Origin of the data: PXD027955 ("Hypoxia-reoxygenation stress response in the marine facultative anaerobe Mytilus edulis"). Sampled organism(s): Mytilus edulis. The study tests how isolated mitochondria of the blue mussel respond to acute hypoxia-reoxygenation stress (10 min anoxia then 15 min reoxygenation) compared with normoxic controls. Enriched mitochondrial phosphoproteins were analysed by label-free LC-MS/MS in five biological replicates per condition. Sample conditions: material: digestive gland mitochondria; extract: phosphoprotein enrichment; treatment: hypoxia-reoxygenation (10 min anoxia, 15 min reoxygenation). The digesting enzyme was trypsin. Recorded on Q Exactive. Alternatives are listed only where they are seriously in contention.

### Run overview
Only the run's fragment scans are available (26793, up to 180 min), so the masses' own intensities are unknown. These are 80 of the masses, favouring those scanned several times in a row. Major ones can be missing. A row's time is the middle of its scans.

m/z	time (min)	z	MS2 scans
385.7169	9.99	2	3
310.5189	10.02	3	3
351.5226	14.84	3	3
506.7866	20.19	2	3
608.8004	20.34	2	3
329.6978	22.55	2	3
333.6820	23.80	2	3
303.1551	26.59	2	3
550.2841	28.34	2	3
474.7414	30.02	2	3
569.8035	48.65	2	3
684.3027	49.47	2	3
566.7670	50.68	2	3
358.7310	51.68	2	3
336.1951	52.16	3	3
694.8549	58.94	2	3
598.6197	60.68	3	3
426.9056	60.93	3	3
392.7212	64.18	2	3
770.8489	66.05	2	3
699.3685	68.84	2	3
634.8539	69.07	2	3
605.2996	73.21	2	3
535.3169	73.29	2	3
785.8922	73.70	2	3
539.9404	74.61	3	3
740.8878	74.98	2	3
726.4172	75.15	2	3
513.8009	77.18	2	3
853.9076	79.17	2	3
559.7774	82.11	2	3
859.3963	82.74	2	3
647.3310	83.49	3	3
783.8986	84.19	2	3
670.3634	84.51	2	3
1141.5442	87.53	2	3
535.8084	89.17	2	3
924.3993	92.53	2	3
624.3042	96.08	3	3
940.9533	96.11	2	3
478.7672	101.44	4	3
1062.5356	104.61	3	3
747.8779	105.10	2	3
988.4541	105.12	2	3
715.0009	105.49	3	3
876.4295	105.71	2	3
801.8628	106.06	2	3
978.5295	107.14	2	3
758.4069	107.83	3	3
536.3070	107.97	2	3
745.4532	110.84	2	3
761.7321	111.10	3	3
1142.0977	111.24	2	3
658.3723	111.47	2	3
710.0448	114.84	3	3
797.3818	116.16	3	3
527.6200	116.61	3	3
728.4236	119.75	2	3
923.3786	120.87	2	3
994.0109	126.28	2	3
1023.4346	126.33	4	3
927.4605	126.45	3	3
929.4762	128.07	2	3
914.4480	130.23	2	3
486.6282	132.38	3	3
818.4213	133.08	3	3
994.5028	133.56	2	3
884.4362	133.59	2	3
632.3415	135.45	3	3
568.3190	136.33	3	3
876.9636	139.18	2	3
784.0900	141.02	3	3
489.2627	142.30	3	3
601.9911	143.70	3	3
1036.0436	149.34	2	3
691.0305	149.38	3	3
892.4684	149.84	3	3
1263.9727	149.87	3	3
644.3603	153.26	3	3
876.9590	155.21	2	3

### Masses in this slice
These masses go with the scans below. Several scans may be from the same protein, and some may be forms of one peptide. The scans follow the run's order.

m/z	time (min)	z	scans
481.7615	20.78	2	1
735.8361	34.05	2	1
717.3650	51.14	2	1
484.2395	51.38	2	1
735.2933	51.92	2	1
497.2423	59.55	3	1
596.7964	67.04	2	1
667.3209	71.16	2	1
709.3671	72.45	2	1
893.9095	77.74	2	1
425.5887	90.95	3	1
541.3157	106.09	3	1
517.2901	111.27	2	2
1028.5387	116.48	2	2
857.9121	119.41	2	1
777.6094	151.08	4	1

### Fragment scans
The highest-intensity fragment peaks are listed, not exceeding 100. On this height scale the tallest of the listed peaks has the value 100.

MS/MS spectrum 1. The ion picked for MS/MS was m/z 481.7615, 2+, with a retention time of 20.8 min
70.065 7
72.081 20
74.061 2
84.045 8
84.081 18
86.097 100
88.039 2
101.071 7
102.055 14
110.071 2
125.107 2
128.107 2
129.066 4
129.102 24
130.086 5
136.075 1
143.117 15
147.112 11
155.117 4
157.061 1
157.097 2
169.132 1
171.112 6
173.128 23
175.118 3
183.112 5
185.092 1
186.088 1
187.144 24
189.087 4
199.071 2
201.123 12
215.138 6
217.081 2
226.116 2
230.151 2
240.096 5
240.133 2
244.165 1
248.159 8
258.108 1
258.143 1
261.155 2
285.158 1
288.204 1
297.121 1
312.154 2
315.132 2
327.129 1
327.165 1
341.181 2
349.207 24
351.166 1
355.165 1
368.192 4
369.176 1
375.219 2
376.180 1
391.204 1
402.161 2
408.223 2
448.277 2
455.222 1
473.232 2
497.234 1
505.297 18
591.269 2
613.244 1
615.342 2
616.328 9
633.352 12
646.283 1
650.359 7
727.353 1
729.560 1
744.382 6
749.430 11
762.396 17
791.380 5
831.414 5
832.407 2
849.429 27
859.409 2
Sequence: LSEQGVTTK [very high, 99%]
Assigned peaks:
imm(V) 72.081
imm(T) 74.061
imm(E-H2O) 84.045
imm(K-NH3) 84.081
imm(L/I) 86.097
imm(Q) 101.071
imm(E) 102.055
y1-H2O 129.102
y1-NH3 130.086
y1 147.112
int. GV 157.097
a2 173.128
b2-H2O 183.112
int. QG 186.088
int. SE-CO 189.087
int. SE-H2O 199.071
b2 201.123
int. SE 217.081
y2-H2O 230.151
int. EQ-H2O 240.096
int. GVT-H2O 240.133
y2 248.159
int. EQ 258.108
int. GVT 258.143
int. EQG-H2O 297.121
b3-H2O 312.154
int. EQG 315.132
y3 349.207
int. SEQG 402.161
y4 448.277
b5-H2O 497.234
y5 505.297
y6-H2O 615.342
y6-NH3 616.328
y6 633.352
y7-H2O 744.382
y7 762.396
y8-H2O 831.414
y8-NH3 832.407
y8 849.429

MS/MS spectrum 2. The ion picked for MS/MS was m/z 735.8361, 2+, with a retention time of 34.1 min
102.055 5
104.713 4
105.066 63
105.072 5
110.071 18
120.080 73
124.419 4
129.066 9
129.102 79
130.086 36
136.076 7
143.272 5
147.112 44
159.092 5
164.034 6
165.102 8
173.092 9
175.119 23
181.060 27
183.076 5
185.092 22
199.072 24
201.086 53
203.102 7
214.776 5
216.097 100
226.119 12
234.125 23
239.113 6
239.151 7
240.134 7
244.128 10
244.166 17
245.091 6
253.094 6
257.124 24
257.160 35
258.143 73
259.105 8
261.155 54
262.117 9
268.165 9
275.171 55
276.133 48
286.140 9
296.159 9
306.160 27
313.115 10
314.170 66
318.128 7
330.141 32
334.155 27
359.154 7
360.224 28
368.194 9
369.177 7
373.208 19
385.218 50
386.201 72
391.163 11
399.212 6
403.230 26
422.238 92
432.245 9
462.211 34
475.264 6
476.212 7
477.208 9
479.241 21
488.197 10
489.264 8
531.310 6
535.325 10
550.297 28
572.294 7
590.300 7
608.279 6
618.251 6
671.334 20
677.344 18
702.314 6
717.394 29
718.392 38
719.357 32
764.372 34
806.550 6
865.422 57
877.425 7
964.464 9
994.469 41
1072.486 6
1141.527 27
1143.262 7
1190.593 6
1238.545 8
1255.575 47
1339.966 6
Sequence: SQNFETSSTEVNK [very high, 99%]
Assigned peaks:
imm(E) 102.055
imm(F) 120.080
y1-H2O 129.102
y1-NH3 130.086
y1 147.112
b2-NH3 199.072
b2 216.097
y2-NH3 244.128
y2 261.155
b3-NH3 313.115
int. ETS 318.128
b3 330.141
y3 360.224
int. NFE 391.163
b4 477.208
y4 489.264
y5-H2O 572.294
y6 677.344
y7 764.372
y8 865.422
y9 994.469
y10 1141.527
y11-NH3 1238.545
y11 1255.575

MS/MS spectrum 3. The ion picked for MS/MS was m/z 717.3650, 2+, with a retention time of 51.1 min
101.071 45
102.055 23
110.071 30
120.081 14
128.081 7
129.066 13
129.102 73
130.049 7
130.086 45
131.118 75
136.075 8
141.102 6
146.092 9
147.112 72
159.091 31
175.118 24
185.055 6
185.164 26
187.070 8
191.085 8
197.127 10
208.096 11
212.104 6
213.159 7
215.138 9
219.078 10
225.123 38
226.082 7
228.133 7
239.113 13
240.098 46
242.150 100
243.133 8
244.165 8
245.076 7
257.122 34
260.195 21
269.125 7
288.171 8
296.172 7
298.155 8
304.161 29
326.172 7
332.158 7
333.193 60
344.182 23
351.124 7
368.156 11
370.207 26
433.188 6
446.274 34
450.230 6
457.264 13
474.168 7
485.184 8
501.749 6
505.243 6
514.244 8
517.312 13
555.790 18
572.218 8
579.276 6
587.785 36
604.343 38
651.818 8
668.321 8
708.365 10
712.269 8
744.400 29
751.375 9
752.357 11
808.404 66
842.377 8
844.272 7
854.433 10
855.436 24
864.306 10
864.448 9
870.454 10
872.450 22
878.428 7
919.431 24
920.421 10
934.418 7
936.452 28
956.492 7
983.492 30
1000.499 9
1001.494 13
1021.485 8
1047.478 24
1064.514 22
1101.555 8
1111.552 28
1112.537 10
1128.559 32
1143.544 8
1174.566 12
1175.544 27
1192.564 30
Sequence: LQQQQGM(ox)SALWK [very high, 99%]
Assigned peaks:
imm(Q) 101.071
y1-H2O 129.102
y1-NH3 130.086
y1 147.112
imm(W) 159.091
b2-NH3 225.123
b2 242.150
int. QQ 257.122
y2 333.193
b3 370.207
y3 446.274
y4 517.312
y10-H2O^2 587.785
y5 604.343
y11-H2O^2 651.818
precursor-H2O^2 708.365
y7-CH4SO 744.400
y6 751.375
y7 808.404
y8-NH3 919.431
y8 936.452
y9-NH3 1047.478
y9 1064.514
y10-H2O 1174.566
y10-NH3 1175.544
y10 1192.564

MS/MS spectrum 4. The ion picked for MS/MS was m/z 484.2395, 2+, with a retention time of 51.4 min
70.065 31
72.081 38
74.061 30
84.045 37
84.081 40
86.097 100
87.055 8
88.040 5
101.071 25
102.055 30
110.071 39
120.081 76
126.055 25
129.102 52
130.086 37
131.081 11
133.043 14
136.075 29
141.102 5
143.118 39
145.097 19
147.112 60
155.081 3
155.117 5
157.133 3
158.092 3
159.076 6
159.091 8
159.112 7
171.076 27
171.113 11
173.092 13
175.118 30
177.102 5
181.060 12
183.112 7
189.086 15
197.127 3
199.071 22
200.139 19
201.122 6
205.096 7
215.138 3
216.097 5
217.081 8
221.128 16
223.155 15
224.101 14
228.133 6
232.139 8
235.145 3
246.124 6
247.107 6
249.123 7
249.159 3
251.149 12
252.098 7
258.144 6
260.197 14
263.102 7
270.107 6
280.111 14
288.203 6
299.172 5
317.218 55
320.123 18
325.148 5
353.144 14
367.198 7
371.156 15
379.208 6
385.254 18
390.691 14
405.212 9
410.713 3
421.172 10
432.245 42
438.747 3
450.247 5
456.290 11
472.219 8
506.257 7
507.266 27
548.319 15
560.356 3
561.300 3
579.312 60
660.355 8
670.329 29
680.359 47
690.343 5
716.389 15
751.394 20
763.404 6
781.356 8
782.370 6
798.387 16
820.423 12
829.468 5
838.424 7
Sequence: ESATFDGIK [very high, 99%]
Assigned peaks:
imm(T) 74.061
imm(E-H2O) 84.045
imm(K-NH3) 84.081
imm(L/I) 86.097
imm(D) 88.040
a1 102.055
imm(F) 120.081
y1-H2O 129.102
y1-NH3 130.086
y1 147.112
a2 189.086
b2-H2O 199.071
b2 217.081
y2 260.197
b3-H2O 270.107
y3 317.218
int. FDG 320.123
y7-H2O^2 367.198
b4-H2O 371.156
y8-H2O^2 410.713
int. TFDG 421.172
y4 432.245
y5-H2O 561.300
y5 579.312
y6 680.359
y7 751.394
y8-H2O 820.423
y8 838.424

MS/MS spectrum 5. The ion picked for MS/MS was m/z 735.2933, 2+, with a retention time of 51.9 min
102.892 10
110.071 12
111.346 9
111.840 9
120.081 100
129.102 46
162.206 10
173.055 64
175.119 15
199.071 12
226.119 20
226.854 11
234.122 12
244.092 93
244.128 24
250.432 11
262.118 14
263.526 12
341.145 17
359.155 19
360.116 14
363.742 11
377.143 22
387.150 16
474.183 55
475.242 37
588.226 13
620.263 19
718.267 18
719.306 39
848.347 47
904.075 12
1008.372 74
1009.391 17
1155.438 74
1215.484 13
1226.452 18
Sequence: DGAAFC(cam)EEDYHR [very high, 99%]
Assigned peaks:
imm(H) 110.071
imm(F) 120.081
b2 173.055
y1 175.119
b3 244.092
y3 475.242
y5 719.306
y6 848.347
y7 1008.372
y8 1155.438

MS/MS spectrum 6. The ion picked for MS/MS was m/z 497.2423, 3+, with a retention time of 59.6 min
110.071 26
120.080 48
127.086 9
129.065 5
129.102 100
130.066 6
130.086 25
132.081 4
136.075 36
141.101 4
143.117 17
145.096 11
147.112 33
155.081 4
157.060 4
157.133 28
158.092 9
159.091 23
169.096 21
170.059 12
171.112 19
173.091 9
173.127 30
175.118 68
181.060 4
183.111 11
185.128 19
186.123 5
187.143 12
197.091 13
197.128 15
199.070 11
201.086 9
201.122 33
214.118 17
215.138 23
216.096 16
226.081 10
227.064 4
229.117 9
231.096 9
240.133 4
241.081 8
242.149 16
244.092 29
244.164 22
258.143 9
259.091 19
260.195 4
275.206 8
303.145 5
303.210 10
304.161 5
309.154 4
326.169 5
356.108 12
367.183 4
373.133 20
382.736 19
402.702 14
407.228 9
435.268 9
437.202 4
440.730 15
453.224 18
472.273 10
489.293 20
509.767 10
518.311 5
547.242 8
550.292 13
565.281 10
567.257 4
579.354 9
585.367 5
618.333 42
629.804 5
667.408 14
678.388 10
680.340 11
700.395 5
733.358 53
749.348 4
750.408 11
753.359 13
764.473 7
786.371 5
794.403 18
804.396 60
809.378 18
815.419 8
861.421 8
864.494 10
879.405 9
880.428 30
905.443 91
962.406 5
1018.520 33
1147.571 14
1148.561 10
Sequence: VNEELTADEWKR [high, 90%]
Assigned peaks:
y1-NH3 158.092
imm(W) 159.091
y1 175.118
a2 186.123
b2-NH3 197.091
b2 214.118
y2 303.210
y5^2 367.183
int. NEE 373.133
y6^2 402.702
y7^2 453.224
y3 489.293
y8^2 509.767
y9-H2O^2 565.281
y4 618.333
y10-H2O^2 629.804
y5 733.358
y6 804.396
y7 905.443
y8 1018.520
y9 1147.571

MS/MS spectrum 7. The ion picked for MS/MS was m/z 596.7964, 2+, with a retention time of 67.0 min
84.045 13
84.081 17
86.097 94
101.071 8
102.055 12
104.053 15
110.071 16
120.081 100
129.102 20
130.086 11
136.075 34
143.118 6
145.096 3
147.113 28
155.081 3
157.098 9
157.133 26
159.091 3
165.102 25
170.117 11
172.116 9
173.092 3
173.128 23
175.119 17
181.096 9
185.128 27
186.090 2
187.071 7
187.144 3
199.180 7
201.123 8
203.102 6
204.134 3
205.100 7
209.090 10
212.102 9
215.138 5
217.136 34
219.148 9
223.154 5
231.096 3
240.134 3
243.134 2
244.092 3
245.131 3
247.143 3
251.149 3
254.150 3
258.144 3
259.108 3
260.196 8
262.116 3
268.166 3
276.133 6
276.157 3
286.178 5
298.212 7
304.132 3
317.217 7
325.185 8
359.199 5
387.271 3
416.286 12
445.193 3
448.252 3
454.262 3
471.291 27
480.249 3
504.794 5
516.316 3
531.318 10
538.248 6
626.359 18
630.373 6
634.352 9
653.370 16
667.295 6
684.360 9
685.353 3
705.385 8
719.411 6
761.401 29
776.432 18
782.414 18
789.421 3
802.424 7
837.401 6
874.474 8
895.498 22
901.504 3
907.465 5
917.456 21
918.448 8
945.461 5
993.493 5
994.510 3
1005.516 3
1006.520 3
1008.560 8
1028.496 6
Sequence: FQDGDVDGVIK [very high, 99%]
Assigned peaks:
imm(Q-NH3) 84.045
imm(K-NH3) 84.081
imm(L/I) 86.097
imm(Q) 101.071
imm(F) 120.081
y1-H2O 129.102
y1-NH3 130.086
y1 147.113
b2-NH3 259.108
y2 260.196
b2 276.133
y4 416.286
y5 531.318
y6 630.373
y8 802.424
y9 917.456
y10-NH3 1028.496

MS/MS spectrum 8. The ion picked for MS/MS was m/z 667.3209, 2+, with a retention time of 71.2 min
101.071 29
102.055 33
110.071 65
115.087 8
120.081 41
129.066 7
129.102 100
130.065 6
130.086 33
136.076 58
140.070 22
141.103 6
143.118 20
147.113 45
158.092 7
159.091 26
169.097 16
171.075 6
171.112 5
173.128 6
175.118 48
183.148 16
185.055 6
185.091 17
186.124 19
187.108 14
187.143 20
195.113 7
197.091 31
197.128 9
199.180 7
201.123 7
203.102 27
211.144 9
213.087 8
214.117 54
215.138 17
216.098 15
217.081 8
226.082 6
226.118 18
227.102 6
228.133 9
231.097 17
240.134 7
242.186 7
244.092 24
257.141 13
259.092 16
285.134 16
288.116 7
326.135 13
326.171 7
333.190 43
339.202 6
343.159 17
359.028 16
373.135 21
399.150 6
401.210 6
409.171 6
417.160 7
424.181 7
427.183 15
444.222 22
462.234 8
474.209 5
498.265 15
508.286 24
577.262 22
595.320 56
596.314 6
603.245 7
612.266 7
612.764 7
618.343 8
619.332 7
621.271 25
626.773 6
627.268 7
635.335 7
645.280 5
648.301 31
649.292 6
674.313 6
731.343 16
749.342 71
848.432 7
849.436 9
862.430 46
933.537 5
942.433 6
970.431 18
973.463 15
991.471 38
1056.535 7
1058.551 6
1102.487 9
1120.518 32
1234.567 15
Against scan 6, this peptide measures about 156.08 Da lighter. The peaks in common include that scan's b2. Moved by the same mass: that scan's y8 to 862.430 (y7 here), y9 to 991.471 (y8 here).
Sequence: VNEELTADEWK [high, 90%]
Assigned peaks:
imm(E) 102.055
y1-H2O 129.102
y1-NH3 130.086
y1 147.113
imm(W) 159.091
a2 186.124
b2-NH3 197.091
b2 214.117
int. TAD 288.116
b3-NH3 326.135
y2 333.190
b3 343.159
int. NEE 373.135
int. TADE 417.160
y3-H2O 444.222
y3 462.234
y4 577.262
y5 648.301
y6-H2O 731.343
y6 749.342
y7 862.430
y8-H2O 973.463
y8 991.471
y9-H2O 1102.487
y9 1120.518
y10 1234.567

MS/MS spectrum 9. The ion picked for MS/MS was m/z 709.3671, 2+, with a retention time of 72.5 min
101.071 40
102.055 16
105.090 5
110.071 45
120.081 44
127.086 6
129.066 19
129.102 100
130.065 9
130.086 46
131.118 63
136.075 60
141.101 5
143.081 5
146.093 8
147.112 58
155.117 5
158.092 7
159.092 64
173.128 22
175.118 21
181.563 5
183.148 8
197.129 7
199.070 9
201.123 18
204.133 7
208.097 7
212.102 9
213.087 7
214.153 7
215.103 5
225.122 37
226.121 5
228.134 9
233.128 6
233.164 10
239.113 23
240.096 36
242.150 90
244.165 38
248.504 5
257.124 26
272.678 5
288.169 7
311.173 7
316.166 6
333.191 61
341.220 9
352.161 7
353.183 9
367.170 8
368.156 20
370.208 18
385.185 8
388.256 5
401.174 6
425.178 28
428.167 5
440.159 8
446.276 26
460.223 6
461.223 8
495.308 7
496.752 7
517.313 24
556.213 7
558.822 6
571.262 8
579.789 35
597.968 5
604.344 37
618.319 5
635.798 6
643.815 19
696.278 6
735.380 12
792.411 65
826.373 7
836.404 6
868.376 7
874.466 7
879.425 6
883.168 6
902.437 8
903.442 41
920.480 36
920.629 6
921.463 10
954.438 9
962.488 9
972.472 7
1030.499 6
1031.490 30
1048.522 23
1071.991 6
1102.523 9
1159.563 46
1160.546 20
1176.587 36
Against scan 3, the neutral mass is about 16.00 Da lighter. Recurring here: scan 3's b2, b3, y1, y2, y3, y4 and y5. Moved by the same mass: that scan's y6 to 735.380, y7 to 792.411, y9 to 1048.522, y10 to 1176.587.
Sequence: LQQQQGMSALWK [very high, 99%]
Assigned peaks:
imm(Q) 101.071
y1-H2O 129.102
y1-NH3 130.086
y1 147.112
imm(W) 159.092
a2 214.153
b2-NH3 225.122
b2 242.150
int. QQ 257.124
y2-NH3 316.166
y2 333.191
b3-NH3 353.183
b3 370.208
int. QQQ 385.185
y3 446.276
y4 517.313
y10-H2O^2 579.789
y5 604.344
y11-H2O^2 643.815
y6 735.380
y7 792.411
y8-NH3 903.442
b9-H2O 954.438
y9-NH3 1031.490
y9 1048.522
y10-NH3 1159.563
y10 1176.587

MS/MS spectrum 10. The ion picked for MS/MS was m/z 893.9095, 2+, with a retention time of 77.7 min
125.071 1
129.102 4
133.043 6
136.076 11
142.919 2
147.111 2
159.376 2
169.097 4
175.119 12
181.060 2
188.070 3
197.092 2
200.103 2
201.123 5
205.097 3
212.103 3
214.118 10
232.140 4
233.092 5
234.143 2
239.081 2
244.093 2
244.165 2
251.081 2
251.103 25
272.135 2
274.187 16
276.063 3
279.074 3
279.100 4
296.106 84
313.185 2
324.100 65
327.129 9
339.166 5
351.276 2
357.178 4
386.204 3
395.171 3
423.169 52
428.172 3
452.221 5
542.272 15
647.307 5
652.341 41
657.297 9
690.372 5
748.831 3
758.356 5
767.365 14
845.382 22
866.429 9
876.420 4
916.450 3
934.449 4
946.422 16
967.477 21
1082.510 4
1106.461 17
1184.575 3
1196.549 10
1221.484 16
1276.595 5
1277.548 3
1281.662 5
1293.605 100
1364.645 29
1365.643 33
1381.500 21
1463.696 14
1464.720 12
Sequence: C(cam)YVAPNDTVDSIYNR [very high, 99%]
Assigned peaks:
a1 133.043
imm(Y) 136.076
int. AP 169.097
y1 175.119
int. TV 201.123
int. PN 212.103
y2-NH3 272.135
a2 296.106
b2 324.100
int. PND 327.129
a3 395.171
b3 423.169
y3 452.221
y11^2 647.307
y5 652.341
y6 767.365
y7 866.429
y8 967.477
y9 1082.510
y10 1196.549
y11-NH3 1276.595
y11 1293.605
y12 1364.645
y12 isotope 1365.643
y13 1463.696

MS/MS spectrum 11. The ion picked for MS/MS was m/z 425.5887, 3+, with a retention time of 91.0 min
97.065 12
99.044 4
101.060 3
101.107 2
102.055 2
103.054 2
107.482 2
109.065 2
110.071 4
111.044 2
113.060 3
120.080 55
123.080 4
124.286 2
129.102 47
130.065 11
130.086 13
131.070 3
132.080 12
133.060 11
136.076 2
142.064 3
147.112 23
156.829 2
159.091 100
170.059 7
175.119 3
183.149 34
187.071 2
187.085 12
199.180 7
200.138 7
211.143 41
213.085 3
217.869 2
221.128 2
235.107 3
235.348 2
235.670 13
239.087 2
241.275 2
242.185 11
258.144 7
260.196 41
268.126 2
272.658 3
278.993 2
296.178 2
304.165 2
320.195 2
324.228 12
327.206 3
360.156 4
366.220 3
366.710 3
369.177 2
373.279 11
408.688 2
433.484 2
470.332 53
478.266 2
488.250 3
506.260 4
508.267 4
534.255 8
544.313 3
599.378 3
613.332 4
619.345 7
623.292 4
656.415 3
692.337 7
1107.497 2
Sequence: IKETFWPILK [very high, 99%]
Assigned peaks:
imm(K) 101.107
imm(E) 102.055
imm(F) 120.080
y1-H2O 129.102
y1-NH3 130.086
y1 147.112
imm(W) 159.091
int. PI-CO 183.149
int. PI 211.143
y4^2 235.670
b2 242.185
int. KE 258.144
y2 260.196
y5-NH3^2 320.195
int. PIL 324.228
y3 373.279
y4 470.332
int. KETF 506.260
b5 619.345
y5 656.415

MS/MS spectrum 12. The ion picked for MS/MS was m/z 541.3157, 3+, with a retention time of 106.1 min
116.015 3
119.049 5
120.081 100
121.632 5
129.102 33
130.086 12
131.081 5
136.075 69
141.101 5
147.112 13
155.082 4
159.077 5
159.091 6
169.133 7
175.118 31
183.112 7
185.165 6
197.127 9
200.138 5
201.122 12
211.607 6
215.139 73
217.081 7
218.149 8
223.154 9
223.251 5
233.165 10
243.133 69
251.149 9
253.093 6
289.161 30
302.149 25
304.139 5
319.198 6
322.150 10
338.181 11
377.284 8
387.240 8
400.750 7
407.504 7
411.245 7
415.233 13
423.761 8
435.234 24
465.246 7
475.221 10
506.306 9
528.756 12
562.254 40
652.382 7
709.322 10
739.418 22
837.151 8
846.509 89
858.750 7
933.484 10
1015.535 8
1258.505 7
Sequence: IEVPSHLPGFLLTAK [high, 90%]
Assigned peaks:
imm(F) 120.081
y1-H2O 129.102
y1-NH3 130.086
y1 147.112
int. PG 155.082
int. VP-CO 169.133
int. VP 197.127
y2-H2O 200.138
y2-NH3 201.122
a2 215.139
y2 218.149
int. HL-CO 223.154
b2 243.133
int. HL 251.149
int. PGF 302.149
int. PSH-H2O 304.139
y3 319.198
int. PSH 322.150
int. SHL 338.181
int. LPGF 415.233
y8^2 423.761
int. PSHL 435.234
b12^2 652.382
y8 846.509

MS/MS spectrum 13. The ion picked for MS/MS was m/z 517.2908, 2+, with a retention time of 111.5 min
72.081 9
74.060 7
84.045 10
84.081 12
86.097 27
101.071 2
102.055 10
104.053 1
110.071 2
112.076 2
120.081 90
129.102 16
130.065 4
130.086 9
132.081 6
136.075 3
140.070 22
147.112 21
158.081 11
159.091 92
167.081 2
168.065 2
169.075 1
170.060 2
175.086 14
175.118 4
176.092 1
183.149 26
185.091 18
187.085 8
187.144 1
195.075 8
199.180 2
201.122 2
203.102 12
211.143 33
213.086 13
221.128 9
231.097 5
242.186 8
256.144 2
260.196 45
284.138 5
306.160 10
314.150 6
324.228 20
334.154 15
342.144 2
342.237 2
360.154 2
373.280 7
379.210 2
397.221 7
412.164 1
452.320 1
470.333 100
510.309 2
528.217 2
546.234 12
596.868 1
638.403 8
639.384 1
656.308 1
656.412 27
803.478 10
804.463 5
Relative to scan 11, this peptide measures about 241.18 Da lighter. Shared peaks include scan 11's y1, y2, y3, y4 and y5.
Sequence: ETFWPILK [very high, 99%]
Assigned peaks:
imm(T) 74.060
imm(E-H2O) 84.045
imm(K-NH3) 84.081
imm(L/I) 86.097
a1 102.055
imm(F) 120.081
y1-H2O 129.102
y1-NH3 130.086
y1 147.112
imm(W) 159.091
int. PI-CO 183.149
a2 203.102
int. PI 211.143
b2-H2O 213.086
b2 231.097
y2-H2O 242.186
int. WP-CO 256.144
y2 260.196
int. WP 284.138
int. FW-CO 306.160
int. PIL 324.228
int. FW 334.154
b3-H2O 360.154
y3 373.280
int. WPI 397.221
y4-H2O 452.320
y4 470.333
int. WPIL 510.309
b4-H2O 546.234
y5-NH3 639.384
y5 656.412
y6 803.478

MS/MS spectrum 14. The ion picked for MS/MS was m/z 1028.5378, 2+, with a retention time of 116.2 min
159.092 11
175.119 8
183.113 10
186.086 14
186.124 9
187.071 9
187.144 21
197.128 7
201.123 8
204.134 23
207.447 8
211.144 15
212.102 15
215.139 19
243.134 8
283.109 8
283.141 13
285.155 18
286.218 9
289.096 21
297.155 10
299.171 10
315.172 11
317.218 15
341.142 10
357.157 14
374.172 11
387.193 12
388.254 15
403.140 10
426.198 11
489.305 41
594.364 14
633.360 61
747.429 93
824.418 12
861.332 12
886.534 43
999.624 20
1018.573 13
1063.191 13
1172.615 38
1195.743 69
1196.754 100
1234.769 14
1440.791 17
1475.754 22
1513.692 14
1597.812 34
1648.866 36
Sequence: GLC(cam)GAC(cam)NQPVIGQVITALGK [high, 90%]
Assigned peaks:
y2-H2O 186.124
y2 204.134
int. GQV 285.155
int. C(cam)GA 289.096
int. IGQ 299.171
y3 317.218
y4 388.254
int. C(cam)NQ 403.140
y5 489.305
int. PVIGQV 594.364
b8 861.332
y9 886.534
y10 999.624
y12 1195.743
y12 isotope 1196.754

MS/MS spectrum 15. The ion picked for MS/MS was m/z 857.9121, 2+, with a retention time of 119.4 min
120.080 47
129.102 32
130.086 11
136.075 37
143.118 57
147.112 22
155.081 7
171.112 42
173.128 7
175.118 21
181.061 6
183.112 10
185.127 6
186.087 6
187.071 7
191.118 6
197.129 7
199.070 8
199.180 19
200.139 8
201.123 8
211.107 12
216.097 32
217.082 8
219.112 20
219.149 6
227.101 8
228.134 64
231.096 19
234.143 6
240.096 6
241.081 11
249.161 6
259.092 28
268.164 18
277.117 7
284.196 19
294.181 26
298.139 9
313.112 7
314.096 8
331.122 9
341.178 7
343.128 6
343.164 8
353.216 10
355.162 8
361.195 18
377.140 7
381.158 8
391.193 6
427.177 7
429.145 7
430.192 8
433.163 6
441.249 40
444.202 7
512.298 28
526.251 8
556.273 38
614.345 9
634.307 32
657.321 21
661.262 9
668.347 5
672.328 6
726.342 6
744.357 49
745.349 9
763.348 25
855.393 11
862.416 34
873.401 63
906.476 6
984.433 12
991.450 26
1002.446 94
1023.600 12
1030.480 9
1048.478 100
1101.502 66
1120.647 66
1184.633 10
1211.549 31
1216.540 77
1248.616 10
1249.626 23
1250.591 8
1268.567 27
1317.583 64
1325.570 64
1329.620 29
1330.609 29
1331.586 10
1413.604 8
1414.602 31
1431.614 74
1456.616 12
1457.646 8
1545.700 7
Sequence: GILNTDVEESTDFFK [very high, 99%]
Assigned peaks:
imm(F) 120.080
y1-H2O 129.102
y1-NH3 130.086
a2 143.118
y1 147.112
b2 171.112
int. TD-H2O 199.070
int. LN-CO 200.139
int. NT 216.097
int. TD 217.082
int. LN 228.134
b3 284.196
y2 294.181
int. NTD-H2O 313.112
int. NTD 331.122
int. NTDV 430.192
y3 441.249
y4 556.273
y5 657.321
y6-H2O 726.342
y6 744.357
y7-H2O 855.393
y7 873.401
y8-H2O 984.433
y8 1002.446
y9 1101.502
y10 1216.540
y11 1317.583
y12-H2O 1413.604
y12-NH3 1414.602
y12 1431.614
Probable second peptide in the scan: EEMGGYGEVESWWR, charge 2, m/z 857.86; its peaks: y1 175.118, b2 259.092, y2 361.195, y4 634.307, y5 763.348, y6 862.416, y8 1048.478, y9 1211.549, y10 1268.567

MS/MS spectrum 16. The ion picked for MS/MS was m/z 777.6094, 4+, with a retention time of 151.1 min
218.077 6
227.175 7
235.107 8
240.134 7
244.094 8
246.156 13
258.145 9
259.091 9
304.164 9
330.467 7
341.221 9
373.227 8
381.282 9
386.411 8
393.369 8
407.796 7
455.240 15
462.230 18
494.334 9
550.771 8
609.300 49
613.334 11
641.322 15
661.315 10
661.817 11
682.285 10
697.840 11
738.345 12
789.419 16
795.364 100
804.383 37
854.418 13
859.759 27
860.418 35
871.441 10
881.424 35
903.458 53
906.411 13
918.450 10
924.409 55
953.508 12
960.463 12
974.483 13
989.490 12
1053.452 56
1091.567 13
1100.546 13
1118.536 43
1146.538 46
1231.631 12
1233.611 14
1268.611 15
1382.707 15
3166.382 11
Sequence: unassigned
A peptide near this m/z would explain some peaks: AFVHWYVGEGMEEGEFSEAR, charge 3, m/z 777.35; its peaks: y2 246.156, b4 455.240, y4 462.230, y5 609.300, b5 641.322, y6 738.345, y7 795.364, b6 804.383, y8 924.409, y9 1053.452, b10 1146.538

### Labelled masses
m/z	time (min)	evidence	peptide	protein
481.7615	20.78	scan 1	LSEQGVTTK	PXN (A0A8S3R120)
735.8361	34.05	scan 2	SQNFETSSTEVNK	Kinesin-like protein (A0A8S3TA02)
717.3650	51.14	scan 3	LQQQQGM(ox)SALWK	SLC25A46 (A0A8S3SI59)
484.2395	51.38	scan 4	ESATFDGIK	PXMP2 (A0A8S3SZI8)
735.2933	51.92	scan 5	DGAAFC(cam)EEDYHR	PXN (A0A8S3R120)
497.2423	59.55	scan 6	VNEELTADEWKR	Kinesin-like protein (A0A8S3TA02)
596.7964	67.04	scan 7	FQDGDVDGVIK	10-formyltetrahydrofolate dehydrogenase (A0A8S3S4L6)
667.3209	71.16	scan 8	VNEELTADEWK	Kinesin-like protein (A0A8S3TA02)
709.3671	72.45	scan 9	LQQQQGMSALWK	SLC25A46 (A0A8S3SI59)
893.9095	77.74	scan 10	C(cam)YVAPNDTVDSIYNR	10-formyltetrahydrofolate dehydrogenase (A0A8S3S4L6)
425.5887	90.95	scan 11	IKETFWPILK	PXMP2 (A0A8S3SZI8)
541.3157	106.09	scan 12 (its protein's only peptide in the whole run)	IEVPSHLPGFLLTAK	DENND4 (A0A8S3SWF1) (rests on one peptide)
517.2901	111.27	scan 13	ETFWPILK	PXMP2 (A0A8S3SZI8)
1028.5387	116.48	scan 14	GLC(cam)GAC(cam)NQPVIGQVITALGK	PXN (A0A8S3R120)
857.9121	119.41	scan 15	GILNTDVEESTDFFK	10-formyltetrahydrofolate dehydrogenase (A0A8S3S4L6)
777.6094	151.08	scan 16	no label	-

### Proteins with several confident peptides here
- Scans 1, 5 and 14: 3 peptides of PXN (MEDL_15330, A0A8S3R120). These scans cover residues 176-184, 187-206 and 231-242 of its 422 residues.
- Scans 2, 6 and 8: 3 peptides of Kinesin-like protein (MEDL_40370, A0A8S3TA02). These scans cover residues 345-356 and 621-633 of its 981 residues.
- Scans 4, 11 and 13: 3 peptides of PXMP2 (MEDL_40082, A0A8S3SZI8). These scans cover residues 81-89 and 125-134 of its 180 residues.
- Scans 7, 10 and 15: 3 peptides of 10-formyltetrahydrofolate dehydrogenase (MEDL_29283, A0A8S3S4L6). These scans cover residues 172-186, 354-368 and 745-755 of its 835 residues.